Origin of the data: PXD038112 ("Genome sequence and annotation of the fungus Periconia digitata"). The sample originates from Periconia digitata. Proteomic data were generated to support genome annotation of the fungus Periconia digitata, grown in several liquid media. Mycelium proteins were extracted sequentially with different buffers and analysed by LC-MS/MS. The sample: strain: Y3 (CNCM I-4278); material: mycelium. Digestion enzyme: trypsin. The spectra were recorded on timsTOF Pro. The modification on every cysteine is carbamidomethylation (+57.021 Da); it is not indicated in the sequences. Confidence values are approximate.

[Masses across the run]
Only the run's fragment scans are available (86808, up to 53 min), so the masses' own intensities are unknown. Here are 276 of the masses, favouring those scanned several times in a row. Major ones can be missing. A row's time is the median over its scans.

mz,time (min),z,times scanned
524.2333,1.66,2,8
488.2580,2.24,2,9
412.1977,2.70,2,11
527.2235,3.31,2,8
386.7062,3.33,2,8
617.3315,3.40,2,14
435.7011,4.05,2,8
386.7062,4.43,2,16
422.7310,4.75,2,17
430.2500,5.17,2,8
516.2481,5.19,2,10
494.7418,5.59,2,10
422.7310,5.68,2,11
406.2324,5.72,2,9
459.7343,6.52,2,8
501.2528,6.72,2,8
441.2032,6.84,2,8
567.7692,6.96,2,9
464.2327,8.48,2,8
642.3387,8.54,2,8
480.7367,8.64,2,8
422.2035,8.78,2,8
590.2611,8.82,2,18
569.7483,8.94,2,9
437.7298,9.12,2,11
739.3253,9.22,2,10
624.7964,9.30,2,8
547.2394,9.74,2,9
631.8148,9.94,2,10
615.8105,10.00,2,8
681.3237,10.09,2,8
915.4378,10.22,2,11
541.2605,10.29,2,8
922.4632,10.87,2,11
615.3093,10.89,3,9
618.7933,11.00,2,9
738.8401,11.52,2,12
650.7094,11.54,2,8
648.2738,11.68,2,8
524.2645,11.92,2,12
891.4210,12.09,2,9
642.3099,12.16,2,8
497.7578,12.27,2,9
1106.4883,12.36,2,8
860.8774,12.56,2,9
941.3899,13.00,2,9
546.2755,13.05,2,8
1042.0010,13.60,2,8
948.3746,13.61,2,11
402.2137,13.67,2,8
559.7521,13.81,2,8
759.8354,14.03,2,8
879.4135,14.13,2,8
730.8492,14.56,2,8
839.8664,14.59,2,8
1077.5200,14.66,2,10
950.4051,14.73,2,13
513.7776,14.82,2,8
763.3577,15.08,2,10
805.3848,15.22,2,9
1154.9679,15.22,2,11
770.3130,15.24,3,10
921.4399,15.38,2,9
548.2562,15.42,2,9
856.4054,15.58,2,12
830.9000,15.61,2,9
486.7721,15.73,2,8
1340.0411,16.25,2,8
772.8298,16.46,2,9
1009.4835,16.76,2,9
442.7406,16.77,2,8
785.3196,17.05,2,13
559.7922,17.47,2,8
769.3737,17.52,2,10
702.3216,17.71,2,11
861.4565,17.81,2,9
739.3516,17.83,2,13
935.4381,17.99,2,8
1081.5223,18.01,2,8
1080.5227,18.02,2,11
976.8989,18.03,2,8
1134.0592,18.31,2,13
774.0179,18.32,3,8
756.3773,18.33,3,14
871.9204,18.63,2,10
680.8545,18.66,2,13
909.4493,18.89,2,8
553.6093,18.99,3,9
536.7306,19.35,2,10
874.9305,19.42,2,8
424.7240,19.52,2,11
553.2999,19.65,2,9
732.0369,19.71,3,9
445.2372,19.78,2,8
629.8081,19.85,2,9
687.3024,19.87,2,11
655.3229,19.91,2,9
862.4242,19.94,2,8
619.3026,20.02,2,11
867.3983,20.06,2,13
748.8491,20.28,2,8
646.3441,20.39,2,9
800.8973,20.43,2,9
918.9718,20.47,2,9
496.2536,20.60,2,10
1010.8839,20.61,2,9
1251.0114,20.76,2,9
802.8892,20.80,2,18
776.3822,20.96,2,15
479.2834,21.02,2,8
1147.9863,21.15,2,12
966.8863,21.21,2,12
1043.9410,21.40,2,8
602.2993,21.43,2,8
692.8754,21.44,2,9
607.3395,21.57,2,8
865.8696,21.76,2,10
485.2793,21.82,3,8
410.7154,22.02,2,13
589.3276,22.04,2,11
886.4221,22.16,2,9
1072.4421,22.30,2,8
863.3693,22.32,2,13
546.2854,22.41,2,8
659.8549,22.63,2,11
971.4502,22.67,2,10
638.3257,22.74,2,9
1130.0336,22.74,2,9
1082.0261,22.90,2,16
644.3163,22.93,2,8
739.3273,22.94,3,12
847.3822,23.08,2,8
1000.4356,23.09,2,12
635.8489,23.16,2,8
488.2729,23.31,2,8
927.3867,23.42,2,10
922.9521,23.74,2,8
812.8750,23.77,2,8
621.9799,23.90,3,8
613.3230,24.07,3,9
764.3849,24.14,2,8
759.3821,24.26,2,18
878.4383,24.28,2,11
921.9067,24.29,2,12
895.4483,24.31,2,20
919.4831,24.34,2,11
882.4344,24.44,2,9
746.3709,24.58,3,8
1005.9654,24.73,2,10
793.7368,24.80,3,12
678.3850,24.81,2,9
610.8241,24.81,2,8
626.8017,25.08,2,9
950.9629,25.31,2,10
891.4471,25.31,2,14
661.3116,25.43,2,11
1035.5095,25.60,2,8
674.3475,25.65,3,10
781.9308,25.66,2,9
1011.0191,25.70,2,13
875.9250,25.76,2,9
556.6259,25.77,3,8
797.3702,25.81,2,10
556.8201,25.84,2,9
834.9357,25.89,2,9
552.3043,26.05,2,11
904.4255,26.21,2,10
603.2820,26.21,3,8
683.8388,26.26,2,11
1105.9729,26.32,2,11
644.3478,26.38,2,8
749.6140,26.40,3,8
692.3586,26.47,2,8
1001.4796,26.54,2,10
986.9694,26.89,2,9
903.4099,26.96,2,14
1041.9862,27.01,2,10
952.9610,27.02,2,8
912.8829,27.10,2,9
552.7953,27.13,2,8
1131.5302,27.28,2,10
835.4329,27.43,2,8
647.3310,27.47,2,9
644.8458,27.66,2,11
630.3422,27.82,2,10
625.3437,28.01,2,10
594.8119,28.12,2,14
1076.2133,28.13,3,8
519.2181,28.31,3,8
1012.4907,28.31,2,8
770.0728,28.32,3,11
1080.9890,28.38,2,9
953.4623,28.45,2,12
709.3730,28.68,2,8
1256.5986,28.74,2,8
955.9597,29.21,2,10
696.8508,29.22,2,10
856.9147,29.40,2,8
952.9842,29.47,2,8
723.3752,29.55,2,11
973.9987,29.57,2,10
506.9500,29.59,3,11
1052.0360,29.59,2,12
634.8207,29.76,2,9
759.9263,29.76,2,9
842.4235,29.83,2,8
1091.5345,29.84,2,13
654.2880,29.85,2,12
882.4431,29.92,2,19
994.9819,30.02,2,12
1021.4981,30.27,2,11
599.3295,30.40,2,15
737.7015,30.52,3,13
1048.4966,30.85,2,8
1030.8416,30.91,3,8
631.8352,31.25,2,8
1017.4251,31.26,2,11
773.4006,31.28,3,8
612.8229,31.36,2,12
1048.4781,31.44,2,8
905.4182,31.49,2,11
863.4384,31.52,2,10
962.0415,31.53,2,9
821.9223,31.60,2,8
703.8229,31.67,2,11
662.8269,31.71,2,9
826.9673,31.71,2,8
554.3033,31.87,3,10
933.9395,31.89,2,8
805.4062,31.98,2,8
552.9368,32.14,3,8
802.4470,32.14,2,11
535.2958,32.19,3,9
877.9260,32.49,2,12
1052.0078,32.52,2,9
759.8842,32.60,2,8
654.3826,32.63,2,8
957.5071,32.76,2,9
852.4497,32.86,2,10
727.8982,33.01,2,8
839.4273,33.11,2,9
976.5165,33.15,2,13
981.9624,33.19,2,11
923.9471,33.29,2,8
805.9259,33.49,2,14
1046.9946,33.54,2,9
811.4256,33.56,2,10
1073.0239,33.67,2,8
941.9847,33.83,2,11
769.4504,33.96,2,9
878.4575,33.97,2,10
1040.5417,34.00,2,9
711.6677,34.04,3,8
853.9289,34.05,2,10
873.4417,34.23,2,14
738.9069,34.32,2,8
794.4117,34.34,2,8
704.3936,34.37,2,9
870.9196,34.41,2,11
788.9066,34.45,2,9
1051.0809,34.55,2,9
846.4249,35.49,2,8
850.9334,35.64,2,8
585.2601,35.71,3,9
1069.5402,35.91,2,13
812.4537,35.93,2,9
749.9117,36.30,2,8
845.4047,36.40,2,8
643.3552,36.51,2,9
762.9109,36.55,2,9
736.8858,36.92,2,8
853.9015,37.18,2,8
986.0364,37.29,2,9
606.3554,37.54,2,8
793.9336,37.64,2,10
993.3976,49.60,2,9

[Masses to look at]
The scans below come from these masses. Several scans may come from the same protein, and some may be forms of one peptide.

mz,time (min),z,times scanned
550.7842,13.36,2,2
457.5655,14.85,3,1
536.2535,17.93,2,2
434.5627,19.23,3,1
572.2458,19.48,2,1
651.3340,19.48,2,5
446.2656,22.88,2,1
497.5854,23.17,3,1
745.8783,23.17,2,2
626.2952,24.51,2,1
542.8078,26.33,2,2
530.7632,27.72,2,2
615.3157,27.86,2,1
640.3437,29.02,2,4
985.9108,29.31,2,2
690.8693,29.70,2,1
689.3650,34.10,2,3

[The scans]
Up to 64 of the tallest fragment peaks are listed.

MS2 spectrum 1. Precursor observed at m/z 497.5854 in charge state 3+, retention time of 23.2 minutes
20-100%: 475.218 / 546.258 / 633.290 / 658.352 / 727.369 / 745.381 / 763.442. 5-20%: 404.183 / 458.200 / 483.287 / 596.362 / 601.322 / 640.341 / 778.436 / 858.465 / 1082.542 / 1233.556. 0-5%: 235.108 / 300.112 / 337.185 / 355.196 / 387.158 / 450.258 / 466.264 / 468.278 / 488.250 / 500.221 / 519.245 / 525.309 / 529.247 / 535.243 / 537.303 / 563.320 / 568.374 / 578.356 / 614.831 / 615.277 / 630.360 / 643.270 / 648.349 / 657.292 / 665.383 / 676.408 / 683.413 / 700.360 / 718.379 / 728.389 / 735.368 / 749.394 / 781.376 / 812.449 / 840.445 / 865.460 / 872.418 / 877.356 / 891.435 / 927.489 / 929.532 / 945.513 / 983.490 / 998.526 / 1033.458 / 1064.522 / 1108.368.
Rank 1: DFKPIGSLSAANDR
Reliability: confident
From: J domain-containing protein (PDIGIT_LOCUS13171, A0A9W4URB0)
Fragment annotation: [(633.290, "y6"), (745.381, "b7"), (546.258, "y5"), (475.218, "y4"), (727.369, "b7-H2O"), (658.352, "b6"), (858.465, "b8"), (404.183, "y3"), (458.200, "y4-NH3"), (1082.542, "y11-H2O"), (601.322, "b5"), (640.341, "b6-H2O"), (614.831, "y12++"), (615.277, "y6-H2O"), (927.489, "b9-H2O"), (488.250, "b4"), (630.360, "a6"), (387.158, "y3-NH3"), (872.418, "y9-H2O"), (355.196, "internal-PIGS"), (468.278, "internal-PIGSL"), (840.445, "b8-H2O"), (998.526, "b10-H2O"), (235.108, "a2")]

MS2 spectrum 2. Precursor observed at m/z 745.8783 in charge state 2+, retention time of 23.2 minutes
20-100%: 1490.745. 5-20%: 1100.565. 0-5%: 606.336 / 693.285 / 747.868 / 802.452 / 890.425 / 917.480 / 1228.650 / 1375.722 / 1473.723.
Rank 1: DFKPIGSLSAANDR
Reliability: fairly confident
From: J domain-containing protein (PDIGIT_LOCUS13171, A0A9W4URB0)
Fragment annotation: [(1100.565, "y11"), (1375.722, "y13"), (1228.650, "y12"), (890.425, "y9")]

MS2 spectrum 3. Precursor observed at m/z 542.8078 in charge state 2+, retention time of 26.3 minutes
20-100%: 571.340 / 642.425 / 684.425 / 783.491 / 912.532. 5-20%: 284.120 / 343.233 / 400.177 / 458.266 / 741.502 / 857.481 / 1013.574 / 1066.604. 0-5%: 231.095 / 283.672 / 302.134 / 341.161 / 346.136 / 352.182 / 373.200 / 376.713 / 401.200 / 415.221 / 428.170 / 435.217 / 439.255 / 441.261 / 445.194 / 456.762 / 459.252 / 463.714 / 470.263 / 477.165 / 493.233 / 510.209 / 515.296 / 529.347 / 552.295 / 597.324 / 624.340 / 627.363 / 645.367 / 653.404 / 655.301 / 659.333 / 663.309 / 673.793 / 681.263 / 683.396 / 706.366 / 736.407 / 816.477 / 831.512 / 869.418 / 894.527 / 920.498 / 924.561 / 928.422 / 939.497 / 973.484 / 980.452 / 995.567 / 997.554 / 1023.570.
Rank 1: ATEVLLDPVK
Reliability: confident
From: J domain-containing protein (PDIGIT_LOCUS13171, A0A9W4URB0)
Fragment annotation: [(783.491, "y7"), (684.425, "y6"), (912.532, "y8"), (571.340, "y5"), (343.233, "y3"), (458.266, "y4"), (284.120, "b3-H2O"), (1013.574, "y9"), (894.527, "y8-H2O"), (401.200, "b4"), (302.134, "b3"), (456.762, "y8++"), (627.363, "b6"), (920.498, "b9-H2O"), (995.567, "y9-H2O"), (439.255, "internal-LLDP"), (231.095, "internal-TE")]

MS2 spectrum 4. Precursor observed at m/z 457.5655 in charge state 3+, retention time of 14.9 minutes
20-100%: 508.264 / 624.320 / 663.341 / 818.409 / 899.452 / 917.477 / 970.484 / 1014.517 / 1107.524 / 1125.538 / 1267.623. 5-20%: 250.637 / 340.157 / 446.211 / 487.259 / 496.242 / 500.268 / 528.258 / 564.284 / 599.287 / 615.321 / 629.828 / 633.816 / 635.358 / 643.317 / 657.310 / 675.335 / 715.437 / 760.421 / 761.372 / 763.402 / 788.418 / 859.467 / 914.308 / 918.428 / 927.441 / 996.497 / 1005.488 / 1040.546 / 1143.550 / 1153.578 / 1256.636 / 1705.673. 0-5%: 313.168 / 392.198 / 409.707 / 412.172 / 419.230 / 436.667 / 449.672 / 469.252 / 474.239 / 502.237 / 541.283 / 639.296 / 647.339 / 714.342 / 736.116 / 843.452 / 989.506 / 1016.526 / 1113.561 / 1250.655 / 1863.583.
Rank 1: NIEPVGHHFLAH
Reliability: confident
From: J domain-containing protein (PDIGIT_LOCUS13171, A0A9W4URB0)
Fragment annotation: [(1125.538, "y10-H2O"), (1014.517, "y9"), (818.409, "y7"), (917.477, "y8"), (624.320, "y5"), (1143.550, "y10"), (761.372, "y6"), (564.284, "b10-NH3++"), (340.157, "b3-NH3"), (487.259, "y4"), (1256.636, "y11"), (409.707, "y7++"), (469.252, "y4-H2O")]

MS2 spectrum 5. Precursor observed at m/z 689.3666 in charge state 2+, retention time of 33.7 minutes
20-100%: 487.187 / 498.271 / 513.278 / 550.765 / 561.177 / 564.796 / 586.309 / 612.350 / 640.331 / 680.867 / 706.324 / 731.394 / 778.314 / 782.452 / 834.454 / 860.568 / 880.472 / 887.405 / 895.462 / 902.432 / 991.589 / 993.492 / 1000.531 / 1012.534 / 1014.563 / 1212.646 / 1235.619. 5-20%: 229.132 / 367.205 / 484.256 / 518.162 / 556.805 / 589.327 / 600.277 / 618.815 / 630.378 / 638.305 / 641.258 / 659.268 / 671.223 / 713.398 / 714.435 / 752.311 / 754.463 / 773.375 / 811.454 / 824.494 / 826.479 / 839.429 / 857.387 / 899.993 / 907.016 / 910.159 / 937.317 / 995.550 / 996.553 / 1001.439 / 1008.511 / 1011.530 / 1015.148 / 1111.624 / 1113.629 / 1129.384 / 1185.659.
Rank 1: unknown

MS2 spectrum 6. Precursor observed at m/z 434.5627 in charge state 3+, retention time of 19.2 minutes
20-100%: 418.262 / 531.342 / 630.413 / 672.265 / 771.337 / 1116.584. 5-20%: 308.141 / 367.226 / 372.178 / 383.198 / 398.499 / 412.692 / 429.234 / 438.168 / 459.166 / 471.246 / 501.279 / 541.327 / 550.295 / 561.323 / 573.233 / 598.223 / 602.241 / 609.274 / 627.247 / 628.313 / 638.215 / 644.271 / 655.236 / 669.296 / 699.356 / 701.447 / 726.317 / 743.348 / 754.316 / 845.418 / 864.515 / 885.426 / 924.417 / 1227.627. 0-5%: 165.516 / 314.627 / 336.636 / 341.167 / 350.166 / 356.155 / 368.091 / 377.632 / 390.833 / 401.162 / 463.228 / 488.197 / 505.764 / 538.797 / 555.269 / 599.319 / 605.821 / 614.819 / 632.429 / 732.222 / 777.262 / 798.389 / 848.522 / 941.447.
Rank 1: GQDHYAVLGITK
Reliability: confident
From: J domain-containing protein (PDIGIT_LOCUS13171, A0A9W4URB0)
Fragment annotation: [(531.342, "y5"), (771.337, "b7"), (672.265, "b6"), (1116.584, "y10"), (418.262, "y4"), (630.413, "y6"), (864.515, "y8"), (655.236, "b6-NH3"), (701.447, "y7"), (1227.627, "y11-NH3"), (754.316, "b7-NH3"), (644.271, "a6"), (501.279, "y9++"), (550.295, "y10-NH3++"), (924.417, "b9-NH3"), (438.168, "b4"), (941.447, "b9"), (336.636, "b6++")]

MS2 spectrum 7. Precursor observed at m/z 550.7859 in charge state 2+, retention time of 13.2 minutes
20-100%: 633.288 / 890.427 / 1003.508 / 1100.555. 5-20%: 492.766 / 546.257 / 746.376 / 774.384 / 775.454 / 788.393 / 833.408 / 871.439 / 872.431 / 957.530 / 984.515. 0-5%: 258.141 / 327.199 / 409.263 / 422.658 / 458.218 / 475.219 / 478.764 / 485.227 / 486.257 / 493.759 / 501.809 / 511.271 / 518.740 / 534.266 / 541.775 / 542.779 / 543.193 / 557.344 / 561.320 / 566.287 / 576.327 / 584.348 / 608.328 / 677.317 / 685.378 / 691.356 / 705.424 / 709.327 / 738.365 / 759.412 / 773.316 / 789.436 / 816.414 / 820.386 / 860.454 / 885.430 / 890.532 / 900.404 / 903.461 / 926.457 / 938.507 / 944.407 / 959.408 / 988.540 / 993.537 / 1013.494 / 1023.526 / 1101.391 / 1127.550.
Relative to scan 1, this peptide measures about 390.18 Da lighter. The peaks in common include that scan's y4, y5 and y6.
Rank 1: PIGSLSAANDR
Reliability: confident
From: J domain-containing protein (PDIGIT_LOCUS13171, A0A9W4URB0)
Fragment annotation: [(890.427, "y9"), (1100.555, "parent"), (633.288, "y6"), (1003.508, "y10"), (833.408, "y8"), (746.376, "y7"), (872.431, "y9-H2O"), (546.257, "y5"), (475.219, "y4"), (926.457, "b10"), (258.141, "internal-IGS"), (608.328, "b7-H2O"), (541.775, "parent-H2O++")]

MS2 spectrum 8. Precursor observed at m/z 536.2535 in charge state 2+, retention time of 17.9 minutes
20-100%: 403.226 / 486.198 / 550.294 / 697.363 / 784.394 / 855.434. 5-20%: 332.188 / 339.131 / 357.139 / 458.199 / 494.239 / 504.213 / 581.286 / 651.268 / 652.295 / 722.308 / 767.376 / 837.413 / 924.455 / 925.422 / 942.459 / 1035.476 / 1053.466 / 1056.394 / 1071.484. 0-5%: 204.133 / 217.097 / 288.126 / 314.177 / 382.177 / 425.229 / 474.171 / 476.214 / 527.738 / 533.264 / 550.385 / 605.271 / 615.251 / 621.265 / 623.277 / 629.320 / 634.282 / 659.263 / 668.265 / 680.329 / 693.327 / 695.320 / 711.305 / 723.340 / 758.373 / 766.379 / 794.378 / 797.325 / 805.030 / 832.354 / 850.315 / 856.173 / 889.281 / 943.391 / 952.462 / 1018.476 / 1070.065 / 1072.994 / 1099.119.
Rank 1: ESASFFAQGK
Reliability: confident
From: Uncharacterized protein (PDIGIT_LOCUS11262, A0A9W4XXM9)
Fragment annotation: [(550.294, "y5"), (784.394, "y7"), (697.363, "y6"), (855.434, "y8"), (403.226, "y4"), (767.376, "y7-NH3"), (357.139, "b4-H2O"), (504.213, "b5-H2O"), (942.459, "y9"), (722.308, "b7-H2O"), (651.268, "b6-H2O"), (837.413, "y8-H2O"), (332.188, "y3"), (494.239, "internal-FFAQ"), (924.455, "y9-H2O"), (925.422, "y9-NH3"), (533.264, "y5-NH3"), (766.379, "y7-H2O"), (527.738, "parent-NH3++"), (680.329, "y6-NH3"), (382.177, "internal-SFF"), (204.133, "y2")]

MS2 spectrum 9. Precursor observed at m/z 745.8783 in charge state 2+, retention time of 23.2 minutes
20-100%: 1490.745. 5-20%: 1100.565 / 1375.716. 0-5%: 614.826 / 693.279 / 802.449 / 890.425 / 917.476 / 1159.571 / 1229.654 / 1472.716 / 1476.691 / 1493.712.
The same precursor as scan 2 and at about the same time. The peaks in common include that scan's y9, y11 and y13.
Rank 1: DFKPIGSLSAANDR
Reliability: fairly confident
From: J domain-containing protein (PDIGIT_LOCUS13171, A0A9W4URB0)
Fragment annotation: [(1100.565, "y11"), (1375.716, "y13"), (890.425, "y9"), (614.826, "y12++")]

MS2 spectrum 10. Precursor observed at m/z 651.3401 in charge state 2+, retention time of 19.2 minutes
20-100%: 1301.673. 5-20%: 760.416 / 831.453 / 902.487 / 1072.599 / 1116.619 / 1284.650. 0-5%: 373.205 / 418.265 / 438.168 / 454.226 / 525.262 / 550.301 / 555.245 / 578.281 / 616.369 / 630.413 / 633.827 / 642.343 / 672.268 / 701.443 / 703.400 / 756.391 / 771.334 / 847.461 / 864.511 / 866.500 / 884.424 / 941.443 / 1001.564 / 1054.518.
Same neutral mass as scan 6, in a different charge state and at about the same time. Recurring here: that scan's b4, b6, b7, b9, y4, y6, y7 and y8.
Rank 1: GQDHYAVLGITK
Reliability: confident
From: J domain-containing protein (PDIGIT_LOCUS13171, A0A9W4URB0)
Fragment annotation: [(1301.673, "parent"), (1116.619, "y10"), (771.334, "b7"), (864.511, "y8"), (1054.518, "b10"), (1001.564, "y9"), (701.443, "y7"), (884.424, "b8"), (941.443, "b9"), (630.413, "y6"), (642.343, "parent-H2O++"), (578.281, "b11++"), (672.268, "b6"), (438.168, "b4"), (550.301, "y10-NH3++"), (418.265, "y4")]

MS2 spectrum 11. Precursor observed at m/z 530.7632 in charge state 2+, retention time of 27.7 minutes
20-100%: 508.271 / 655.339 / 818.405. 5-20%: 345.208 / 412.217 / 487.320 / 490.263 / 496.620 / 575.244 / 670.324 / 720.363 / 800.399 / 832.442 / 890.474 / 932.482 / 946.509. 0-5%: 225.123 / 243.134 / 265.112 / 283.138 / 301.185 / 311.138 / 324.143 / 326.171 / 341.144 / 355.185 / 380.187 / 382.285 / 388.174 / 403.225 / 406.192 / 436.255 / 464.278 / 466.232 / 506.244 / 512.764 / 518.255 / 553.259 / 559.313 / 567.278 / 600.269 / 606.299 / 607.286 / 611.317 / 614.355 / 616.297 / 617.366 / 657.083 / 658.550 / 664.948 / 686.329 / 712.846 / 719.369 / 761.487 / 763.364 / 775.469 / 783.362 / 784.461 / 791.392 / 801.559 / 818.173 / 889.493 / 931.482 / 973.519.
Rank 1: ELYFYTPK
Reliability: confident
From: Uncharacterized protein (PDIGIT_LOCUS11262, A0A9W4XXM9)
Fragment annotation: [(818.405, "y6"), (655.339, "y5"), (508.271, "y4"), (490.263, "y4-H2O"), (575.244, "internal-YFYT"), (345.208, "y3"), (800.399, "y6-H2O"), (311.138, "internal-YF"), (406.192, "b3"), (553.259, "b4"), (243.134, "b2"), (931.482, "y7"), (225.123, "b2-H2O")]

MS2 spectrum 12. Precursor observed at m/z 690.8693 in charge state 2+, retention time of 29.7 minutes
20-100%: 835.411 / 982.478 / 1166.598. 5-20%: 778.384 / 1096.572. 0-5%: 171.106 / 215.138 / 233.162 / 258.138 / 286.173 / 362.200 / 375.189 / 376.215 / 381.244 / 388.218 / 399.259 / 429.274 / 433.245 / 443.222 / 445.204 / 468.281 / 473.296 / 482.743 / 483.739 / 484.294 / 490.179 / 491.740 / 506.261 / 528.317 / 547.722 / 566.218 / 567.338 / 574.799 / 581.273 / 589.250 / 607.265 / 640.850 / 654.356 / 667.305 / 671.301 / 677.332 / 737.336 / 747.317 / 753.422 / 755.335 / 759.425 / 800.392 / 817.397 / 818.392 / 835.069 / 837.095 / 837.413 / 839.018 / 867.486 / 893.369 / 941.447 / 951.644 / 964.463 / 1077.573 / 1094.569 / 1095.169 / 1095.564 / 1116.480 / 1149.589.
Rank 1: TLAIFGSESVGTAK
Reliability: fairly confident
From: Uncharacterized protein (PDIGIT_LOCUS11262, A0A9W4XXM9)
Fragment annotation: [(982.478, "y10"), (835.411, "y9"), (1166.598, "y12"), (778.384, "y8"), (399.259, "b4"), (376.215, "y4"), (1095.564, "y11"), (491.740, "y10++"), (818.392, "y9-NH3"), (482.743, "y10-H2O++"), (286.173, "b3"), (381.244, "b4-H2O"), (1149.589, "y12-NH3"), (574.799, "y12-H2O++"), (964.463, "y10-H2O"), (528.317, "b5-H2O"), (817.397, "y9-H2O"), (215.138, "b2")]

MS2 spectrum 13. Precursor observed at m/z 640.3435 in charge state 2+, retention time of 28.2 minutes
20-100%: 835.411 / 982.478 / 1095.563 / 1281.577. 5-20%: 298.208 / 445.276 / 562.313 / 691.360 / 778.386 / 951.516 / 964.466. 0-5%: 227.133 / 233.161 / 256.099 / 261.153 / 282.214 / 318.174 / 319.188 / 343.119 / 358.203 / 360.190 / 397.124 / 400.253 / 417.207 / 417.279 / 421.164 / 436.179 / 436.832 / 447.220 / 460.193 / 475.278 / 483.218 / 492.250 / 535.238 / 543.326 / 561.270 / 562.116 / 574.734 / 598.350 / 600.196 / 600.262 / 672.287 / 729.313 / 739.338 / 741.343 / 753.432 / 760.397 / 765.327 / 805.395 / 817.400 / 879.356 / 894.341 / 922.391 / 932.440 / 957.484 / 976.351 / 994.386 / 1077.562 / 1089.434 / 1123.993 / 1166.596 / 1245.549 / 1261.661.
Relative to scan 12, this peptide measures about 101.05 Da lighter. Recurring here: that scan's y8, y9, y10, y11 and y12. Moved by the same mass: scan 12's b4 to 298.208 (b3 here).
Rank 1: LAIFGSESVGTAK
Reliability: confident
From: Uncharacterized protein (PDIGIT_LOCUS11262, A0A9W4XXM9)
Fragment annotation: [(982.478, "y10"), (835.411, "y9"), (1095.563, "y11"), (778.386, "y8"), (691.360, "y7"), (964.466, "y10-H2O"), (562.313, "y6"), (298.208, "b3"), (445.276, "b4"), (817.400, "y9-H2O"), (475.278, "y5"), (1166.596, "y12"), (805.395, "b8"), (417.279, "a4"), (358.203, "y4-H2O"), (760.397, "y8-H2O"), (483.218, "y10-NH3++"), (1077.562, "y11-H2O"), (421.164, "internal-FGSE"), (319.188, "y3")]

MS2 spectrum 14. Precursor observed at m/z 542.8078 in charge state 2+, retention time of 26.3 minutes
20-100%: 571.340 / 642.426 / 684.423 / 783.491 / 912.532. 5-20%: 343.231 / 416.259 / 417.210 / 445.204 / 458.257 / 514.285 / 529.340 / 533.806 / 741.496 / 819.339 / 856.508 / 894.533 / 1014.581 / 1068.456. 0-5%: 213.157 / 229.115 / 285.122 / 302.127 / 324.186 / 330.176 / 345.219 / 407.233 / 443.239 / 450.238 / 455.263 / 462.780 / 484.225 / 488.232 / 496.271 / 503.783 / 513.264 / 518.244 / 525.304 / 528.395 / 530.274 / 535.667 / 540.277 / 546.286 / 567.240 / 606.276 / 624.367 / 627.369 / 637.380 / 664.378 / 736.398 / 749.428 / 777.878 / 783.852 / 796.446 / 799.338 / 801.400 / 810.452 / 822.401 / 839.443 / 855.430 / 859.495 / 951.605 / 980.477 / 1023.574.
The same precursor as scan 3 and at about the same time. Shared peaks include that scan's b6, y3, y4, y5, y6, y7 and y8.
Rank 1: ATEVLLDPVK
Reliability: confident
From: J domain-containing protein (PDIGIT_LOCUS13171, A0A9W4URB0)
Fragment annotation: [(684.423, "y6"), (783.491, "y7"), (912.532, "y8"), (571.340, "y5"), (343.231, "y3"), (458.257, "y4"), (533.806, "parent-H2O++"), (514.285, "b5"), (627.369, "b6"), (229.115, "internal-EV"), (496.271, "b5-H2O"), (213.157, "internal-VL"), (839.443, "b8")]

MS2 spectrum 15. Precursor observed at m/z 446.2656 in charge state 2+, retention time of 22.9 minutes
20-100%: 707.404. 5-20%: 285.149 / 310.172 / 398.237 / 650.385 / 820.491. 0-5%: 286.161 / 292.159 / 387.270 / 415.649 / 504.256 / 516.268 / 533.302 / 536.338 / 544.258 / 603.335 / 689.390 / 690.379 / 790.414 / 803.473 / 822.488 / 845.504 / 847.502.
Rank 1: ALGNLIYK
Reliability: confident
From: Uncharacterized protein (PDIGIT_LOCUS11262, A0A9W4XXM9)
Fragment annotation: [(707.404, "y6"), (820.491, "y7"), (310.172, "y2"), (398.237, "internal-LGNL"), (650.385, "y5"), (690.379, "y6-NH3"), (536.338, "y4"), (803.473, "y7-NH3")]

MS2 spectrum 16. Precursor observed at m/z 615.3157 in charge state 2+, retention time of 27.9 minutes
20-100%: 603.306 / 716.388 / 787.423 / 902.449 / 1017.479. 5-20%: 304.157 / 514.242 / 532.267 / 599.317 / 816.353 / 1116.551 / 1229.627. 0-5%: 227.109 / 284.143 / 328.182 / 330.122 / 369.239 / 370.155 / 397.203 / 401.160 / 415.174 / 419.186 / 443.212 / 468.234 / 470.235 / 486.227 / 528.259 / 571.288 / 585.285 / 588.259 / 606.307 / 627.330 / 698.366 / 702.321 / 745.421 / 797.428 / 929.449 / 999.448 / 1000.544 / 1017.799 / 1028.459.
Rank 1: LVDDALALDER
Reliability: confident
From: J domain-containing protein (PDIGIT_LOCUS13171, A0A9W4URB0)
Fragment annotation: [(1017.479, "y9"), (603.306, "y5"), (716.388, "y6"), (787.423, "y7"), (902.449, "y8"), (514.242, "b5"), (1116.551, "y10"), (304.157, "y2"), (532.267, "y4"), (1229.627, "parent"), (585.285, "y5-H2O"), (419.186, "y3"), (627.330, "b6"), (698.366, "b7"), (328.182, "b3"), (443.212, "b4"), (401.160, "internal-VDDA"), (606.307, "parent-H2O++")]

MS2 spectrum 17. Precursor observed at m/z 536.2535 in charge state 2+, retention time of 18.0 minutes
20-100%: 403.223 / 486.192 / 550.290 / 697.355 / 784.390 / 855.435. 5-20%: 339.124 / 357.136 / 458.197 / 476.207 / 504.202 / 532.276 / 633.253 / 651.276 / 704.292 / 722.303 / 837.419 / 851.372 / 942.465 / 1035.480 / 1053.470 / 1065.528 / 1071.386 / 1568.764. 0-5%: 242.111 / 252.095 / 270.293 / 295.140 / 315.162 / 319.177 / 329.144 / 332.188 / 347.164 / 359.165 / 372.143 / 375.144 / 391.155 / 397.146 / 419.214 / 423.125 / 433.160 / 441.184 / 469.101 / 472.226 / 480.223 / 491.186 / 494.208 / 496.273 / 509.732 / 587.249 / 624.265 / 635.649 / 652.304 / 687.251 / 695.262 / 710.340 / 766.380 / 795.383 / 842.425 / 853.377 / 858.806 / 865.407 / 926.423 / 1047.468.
The same precursor as scan 8 and at about the same time. Shared peaks include that scan's y3, y4, y5, y6, y7, y8 and y9.
Rank 1: ESASFFAQGK
Reliability: confident
From: Uncharacterized protein (PDIGIT_LOCUS11262, A0A9W4XXM9)
Fragment annotation: [(784.390, "y7"), (697.355, "y6"), (550.290, "y5"), (855.435, "y8"), (403.223, "y4"), (942.465, "y9"), (357.136, "b4-H2O"), (651.276, "b6-H2O"), (504.202, "b5-H2O"), (837.419, "y8-H2O"), (722.303, "b7-H2O"), (766.380, "y7-H2O"), (315.162, "y3-NH3"), (419.214, "y8-H2O++"), (332.188, "y3"), (347.164, "internal-FAQ"), (375.144, "b4"), (295.140, "internal-FF")]

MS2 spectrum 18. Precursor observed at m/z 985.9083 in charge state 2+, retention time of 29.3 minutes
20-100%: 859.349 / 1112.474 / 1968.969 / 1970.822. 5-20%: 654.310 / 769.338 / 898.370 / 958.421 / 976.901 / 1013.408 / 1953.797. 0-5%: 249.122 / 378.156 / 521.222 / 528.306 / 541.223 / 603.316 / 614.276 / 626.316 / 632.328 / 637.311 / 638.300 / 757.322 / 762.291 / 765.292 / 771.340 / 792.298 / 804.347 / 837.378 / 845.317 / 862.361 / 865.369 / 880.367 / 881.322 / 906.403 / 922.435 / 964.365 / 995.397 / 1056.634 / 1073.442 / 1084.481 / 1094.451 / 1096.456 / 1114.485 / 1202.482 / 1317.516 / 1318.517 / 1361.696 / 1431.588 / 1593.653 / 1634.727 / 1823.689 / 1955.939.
Rank 1: TFEYLDEDVPDDNENR
Reliability: confident
From: J domain-containing protein (PDIGIT_LOCUS13171, A0A9W4URB0)
Fragment annotation: [(1970.822, "parent"), (859.349, "y7"), (1112.474, "b9"), (1013.408, "b8"), (958.421, "y8"), (976.901, "parent-H2O++"), (769.338, "b6"), (898.370, "b7"), (654.310, "b5"), (541.223, "b4"), (1094.451, "b9-H2O"), (1073.442, "y9"), (880.367, "b7-H2O"), (626.316, "a5"), (1318.517, "y11 13C"), (1084.481, "a9"), (521.222, "internal-EYLD"), (1317.516, "y11"), (995.397, "b8-H2O"), (762.291, "y6"), (1202.482, "y10"), (249.122, "b2"), (1593.653, "y13")]

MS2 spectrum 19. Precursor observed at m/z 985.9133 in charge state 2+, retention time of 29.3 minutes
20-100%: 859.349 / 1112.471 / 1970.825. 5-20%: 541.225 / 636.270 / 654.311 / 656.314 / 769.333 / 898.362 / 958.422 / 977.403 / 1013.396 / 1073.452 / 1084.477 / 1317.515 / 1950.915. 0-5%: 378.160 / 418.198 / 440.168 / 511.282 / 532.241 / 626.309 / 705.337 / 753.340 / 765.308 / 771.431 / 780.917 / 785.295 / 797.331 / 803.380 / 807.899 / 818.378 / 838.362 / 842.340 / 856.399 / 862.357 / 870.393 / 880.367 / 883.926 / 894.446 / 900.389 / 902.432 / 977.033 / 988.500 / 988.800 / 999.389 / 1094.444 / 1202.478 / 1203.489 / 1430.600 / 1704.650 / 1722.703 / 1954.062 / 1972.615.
Same precursor as scan 18 and at about the same time. Shared peaks include that scan's b7, b8, b9, y7, y8, y9, y10 and y11.
Rank 1: TFEYLDEDVPDDNENR
Reliability: confident
From: J domain-containing protein (PDIGIT_LOCUS13171, A0A9W4URB0)
Fragment annotation: [(859.349, "y7"), (1112.471, "b9"), (977.403, "parent-NH3++"), (541.225, "b4"), (898.362, "b7"), (654.311, "b5"), (1073.452, "y9"), (958.422, "y8"), (1084.477, "a9"), (1013.396, "b8"), (1317.515, "y11"), (769.333, "b6"), (797.331, "y13++"), (1722.703, "y14"), (880.367, "b7-H2O"), (378.160, "b3"), (532.241, "y4"), (1094.444, "b9-H2O"), (418.198, "y3"), (1430.600, "y12"), (1202.478, "y10"), (842.340, "y7-NH3")]

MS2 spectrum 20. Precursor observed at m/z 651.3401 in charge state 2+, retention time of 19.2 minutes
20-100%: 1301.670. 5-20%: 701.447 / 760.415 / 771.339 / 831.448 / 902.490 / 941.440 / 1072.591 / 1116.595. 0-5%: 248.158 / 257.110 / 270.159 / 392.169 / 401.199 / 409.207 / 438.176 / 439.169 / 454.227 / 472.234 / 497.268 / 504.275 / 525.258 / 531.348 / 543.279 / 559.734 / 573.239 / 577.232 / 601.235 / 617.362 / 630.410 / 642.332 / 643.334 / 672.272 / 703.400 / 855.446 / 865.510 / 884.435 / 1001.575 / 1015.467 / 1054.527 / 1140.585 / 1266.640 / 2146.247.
Same precursor as scan 10 and at about the same time. Shared peaks include that scan's b7, b8, b9, b10, y6, y7, y9 and y10.
Rank 1: GQDHYAVLGITK
Reliability: confident
From: J domain-containing protein (PDIGIT_LOCUS13171, A0A9W4URB0)
Fragment annotation: [(1116.595, "y10"), (941.440, "b9"), (771.339, "b7"), (701.447, "y7"), (1054.527, "b10"), (884.435, "b8"), (672.272, "b6"), (573.239, "a5"), (438.176, "b4"), (642.332, "parent-H2O++"), (630.410, "y6"), (531.348, "y5"), (248.158, "y2"), (601.235, "b5"), (1001.575, "y9")]
Likely interfering peptide: TEGLAAGSGELVAK (2+, m/z 651.84): b4 401.199, b6 543.279, y7 703.400, y8 760.415, y9 831.448, y10 902.490, y12 1072.591

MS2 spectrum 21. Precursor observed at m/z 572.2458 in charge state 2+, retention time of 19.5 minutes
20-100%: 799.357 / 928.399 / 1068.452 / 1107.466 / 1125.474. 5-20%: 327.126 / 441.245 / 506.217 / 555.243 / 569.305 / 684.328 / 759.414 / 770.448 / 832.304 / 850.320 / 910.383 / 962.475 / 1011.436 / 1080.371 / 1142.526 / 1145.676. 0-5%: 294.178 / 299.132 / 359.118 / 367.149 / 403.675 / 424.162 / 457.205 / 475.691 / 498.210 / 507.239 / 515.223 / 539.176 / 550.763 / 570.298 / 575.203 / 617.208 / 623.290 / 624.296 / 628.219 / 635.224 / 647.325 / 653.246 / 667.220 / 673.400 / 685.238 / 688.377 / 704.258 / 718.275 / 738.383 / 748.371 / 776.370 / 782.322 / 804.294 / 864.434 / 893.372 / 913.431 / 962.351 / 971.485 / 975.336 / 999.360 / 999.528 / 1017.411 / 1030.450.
Rank 1: GGTEDDQFFK
Reliability: confident
From: J domain-containing protein (PDIGIT_LOCUS13171, A0A9W4URB0)
Fragment annotation: [(799.357, "y6"), (928.399, "y7"), (1068.452, "y9-H2O"), (684.328, "y5"), (441.245, "y3"), (506.217, "y8-H2O++"), (910.383, "y7-H2O"), (832.304, "b8-H2O"), (569.305, "y4"), (850.320, "b8"), (1011.436, "y8-H2O"), (327.126, "b4-H2O"), (294.178, "y2"), (515.223, "y8++"), (685.238, "b7-H2O"), (359.118, "internal-DDQ"), (782.322, "y6-NH3"), (575.203, "b6")]

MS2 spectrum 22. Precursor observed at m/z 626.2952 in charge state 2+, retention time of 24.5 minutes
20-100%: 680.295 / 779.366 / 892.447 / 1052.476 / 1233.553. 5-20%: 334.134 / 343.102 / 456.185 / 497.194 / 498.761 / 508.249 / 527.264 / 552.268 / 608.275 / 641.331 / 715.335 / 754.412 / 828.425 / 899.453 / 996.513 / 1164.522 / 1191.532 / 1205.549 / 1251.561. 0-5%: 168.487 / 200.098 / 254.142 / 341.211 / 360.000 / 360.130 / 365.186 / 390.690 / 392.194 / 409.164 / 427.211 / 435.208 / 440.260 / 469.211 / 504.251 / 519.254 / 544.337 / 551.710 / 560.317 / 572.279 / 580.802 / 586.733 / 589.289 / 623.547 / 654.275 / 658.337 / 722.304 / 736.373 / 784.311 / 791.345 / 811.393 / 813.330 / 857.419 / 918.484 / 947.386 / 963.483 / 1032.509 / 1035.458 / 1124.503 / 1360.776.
Rank 1: QACLVGDFADR
Reliability: confident
From: Uncharacterized protein (PDIGIT_LOCUS11262, A0A9W4XXM9)
Fragment annotation: [(779.366, "y7"), (680.295, "y6"), (1052.476, "y9"), (892.447, "y8"), (343.102, "b3-NH3"), (456.185, "b4-NH3"), (508.249, "y4"), (1035.458, "y9-NH3"), (360.130, "b3"), (572.279, "b5"), (200.098, "b2")]

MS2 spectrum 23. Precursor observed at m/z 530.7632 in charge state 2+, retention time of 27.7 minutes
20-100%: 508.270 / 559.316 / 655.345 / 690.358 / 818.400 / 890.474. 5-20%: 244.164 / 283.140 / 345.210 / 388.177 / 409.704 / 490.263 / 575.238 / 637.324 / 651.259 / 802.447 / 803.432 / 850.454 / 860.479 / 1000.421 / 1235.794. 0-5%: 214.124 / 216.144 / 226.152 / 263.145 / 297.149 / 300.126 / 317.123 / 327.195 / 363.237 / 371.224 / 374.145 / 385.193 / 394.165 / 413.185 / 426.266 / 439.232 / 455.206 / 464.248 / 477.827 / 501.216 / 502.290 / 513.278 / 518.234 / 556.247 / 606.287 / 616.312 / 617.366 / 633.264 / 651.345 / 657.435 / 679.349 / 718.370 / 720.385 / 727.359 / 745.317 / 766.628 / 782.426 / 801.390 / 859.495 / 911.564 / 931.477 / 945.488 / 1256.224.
The same precursor as scan 11 and at about the same time. The peaks in common include scan 11's y3, y4, y5, y6 and y7.
Rank 1: ELYFYTPK
Reliability: confident
From: Uncharacterized protein (PDIGIT_LOCUS11262, A0A9W4XXM9)
Fragment annotation: [(818.400, "y6"), (655.345, "y5"), (508.270, "y4"), (490.263, "y4-H2O"), (244.164, "y2"), (637.324, "y5-H2O"), (388.177, "b3-H2O"), (345.210, "y3"), (409.704, "y6++"), (931.477, "y7"), (226.152, "y2-H2O"), (801.390, "y6-NH3"), (327.195, "y3-H2O")]

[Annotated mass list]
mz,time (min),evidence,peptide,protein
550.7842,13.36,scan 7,PIGSLSAANDR,J domain-containing protein (A0A9W4URB0)
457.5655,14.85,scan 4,NIEPVGHHFLAH,J domain-containing protein (A0A9W4URB0)
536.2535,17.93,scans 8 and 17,ESASFFAQGK,Uncharacterized protein (A0A9W4XXM9)
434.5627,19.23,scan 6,GQDHYAVLGITK,J domain-containing protein (A0A9W4URB0)
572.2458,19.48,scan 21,GGTEDDQFFK,J domain-containing protein (A0A9W4URB0)
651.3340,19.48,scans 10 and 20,GQDHYAVLGITK,J domain-containing protein (A0A9W4URB0)
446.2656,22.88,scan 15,ALGNLIYK,Uncharacterized protein (A0A9W4XXM9)
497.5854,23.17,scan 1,DFKPIGSLSAANDR,J domain-containing protein (A0A9W4URB0)
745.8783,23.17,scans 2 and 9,DFKPIGSLSAANDR,J domain-containing protein (A0A9W4URB0)
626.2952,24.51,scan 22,QACLVGDFADR,Uncharacterized protein (A0A9W4XXM9)
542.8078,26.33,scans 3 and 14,ATEVLLDPVK,J domain-containing protein (A0A9W4URB0)
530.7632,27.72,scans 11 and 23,ELYFYTPK,Uncharacterized protein (A0A9W4XXM9)
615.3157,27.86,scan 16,LVDDALALDER,J domain-containing protein (A0A9W4URB0)
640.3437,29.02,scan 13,LAIFGSESVGTAK,Uncharacterized protein (A0A9W4XXM9)
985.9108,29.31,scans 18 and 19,TFEYLDEDVPDDNENR,J domain-containing protein (A0A9W4URB0)
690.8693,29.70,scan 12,TLAIFGSESVGTAK,Uncharacterized protein (A0A9W4XXM9)
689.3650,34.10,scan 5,unlabelled,-

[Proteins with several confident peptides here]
- Scans 1, 2, 3, 4, 6, 7, 9, 10, 14, 16, 18, 19, 20 and 21: 8 peptides of J domain-containing protein (PDIGIT_LOCUS13171, A0A9W4URB0). These scans cover residues 22-47, 98-109, 139-148, 153-162, 236-251 and 279-289 of its 444 residues.
- Scans 8, 11, 12, 13, 15, 17, 22 and 23: 6 peptides of Uncharacterized protein (PDIGIT_LOCUS11262, A0A9W4XXM9). These scans cover residues 53-74, 107-114, 140-150 and 153-162 of its 230 residues.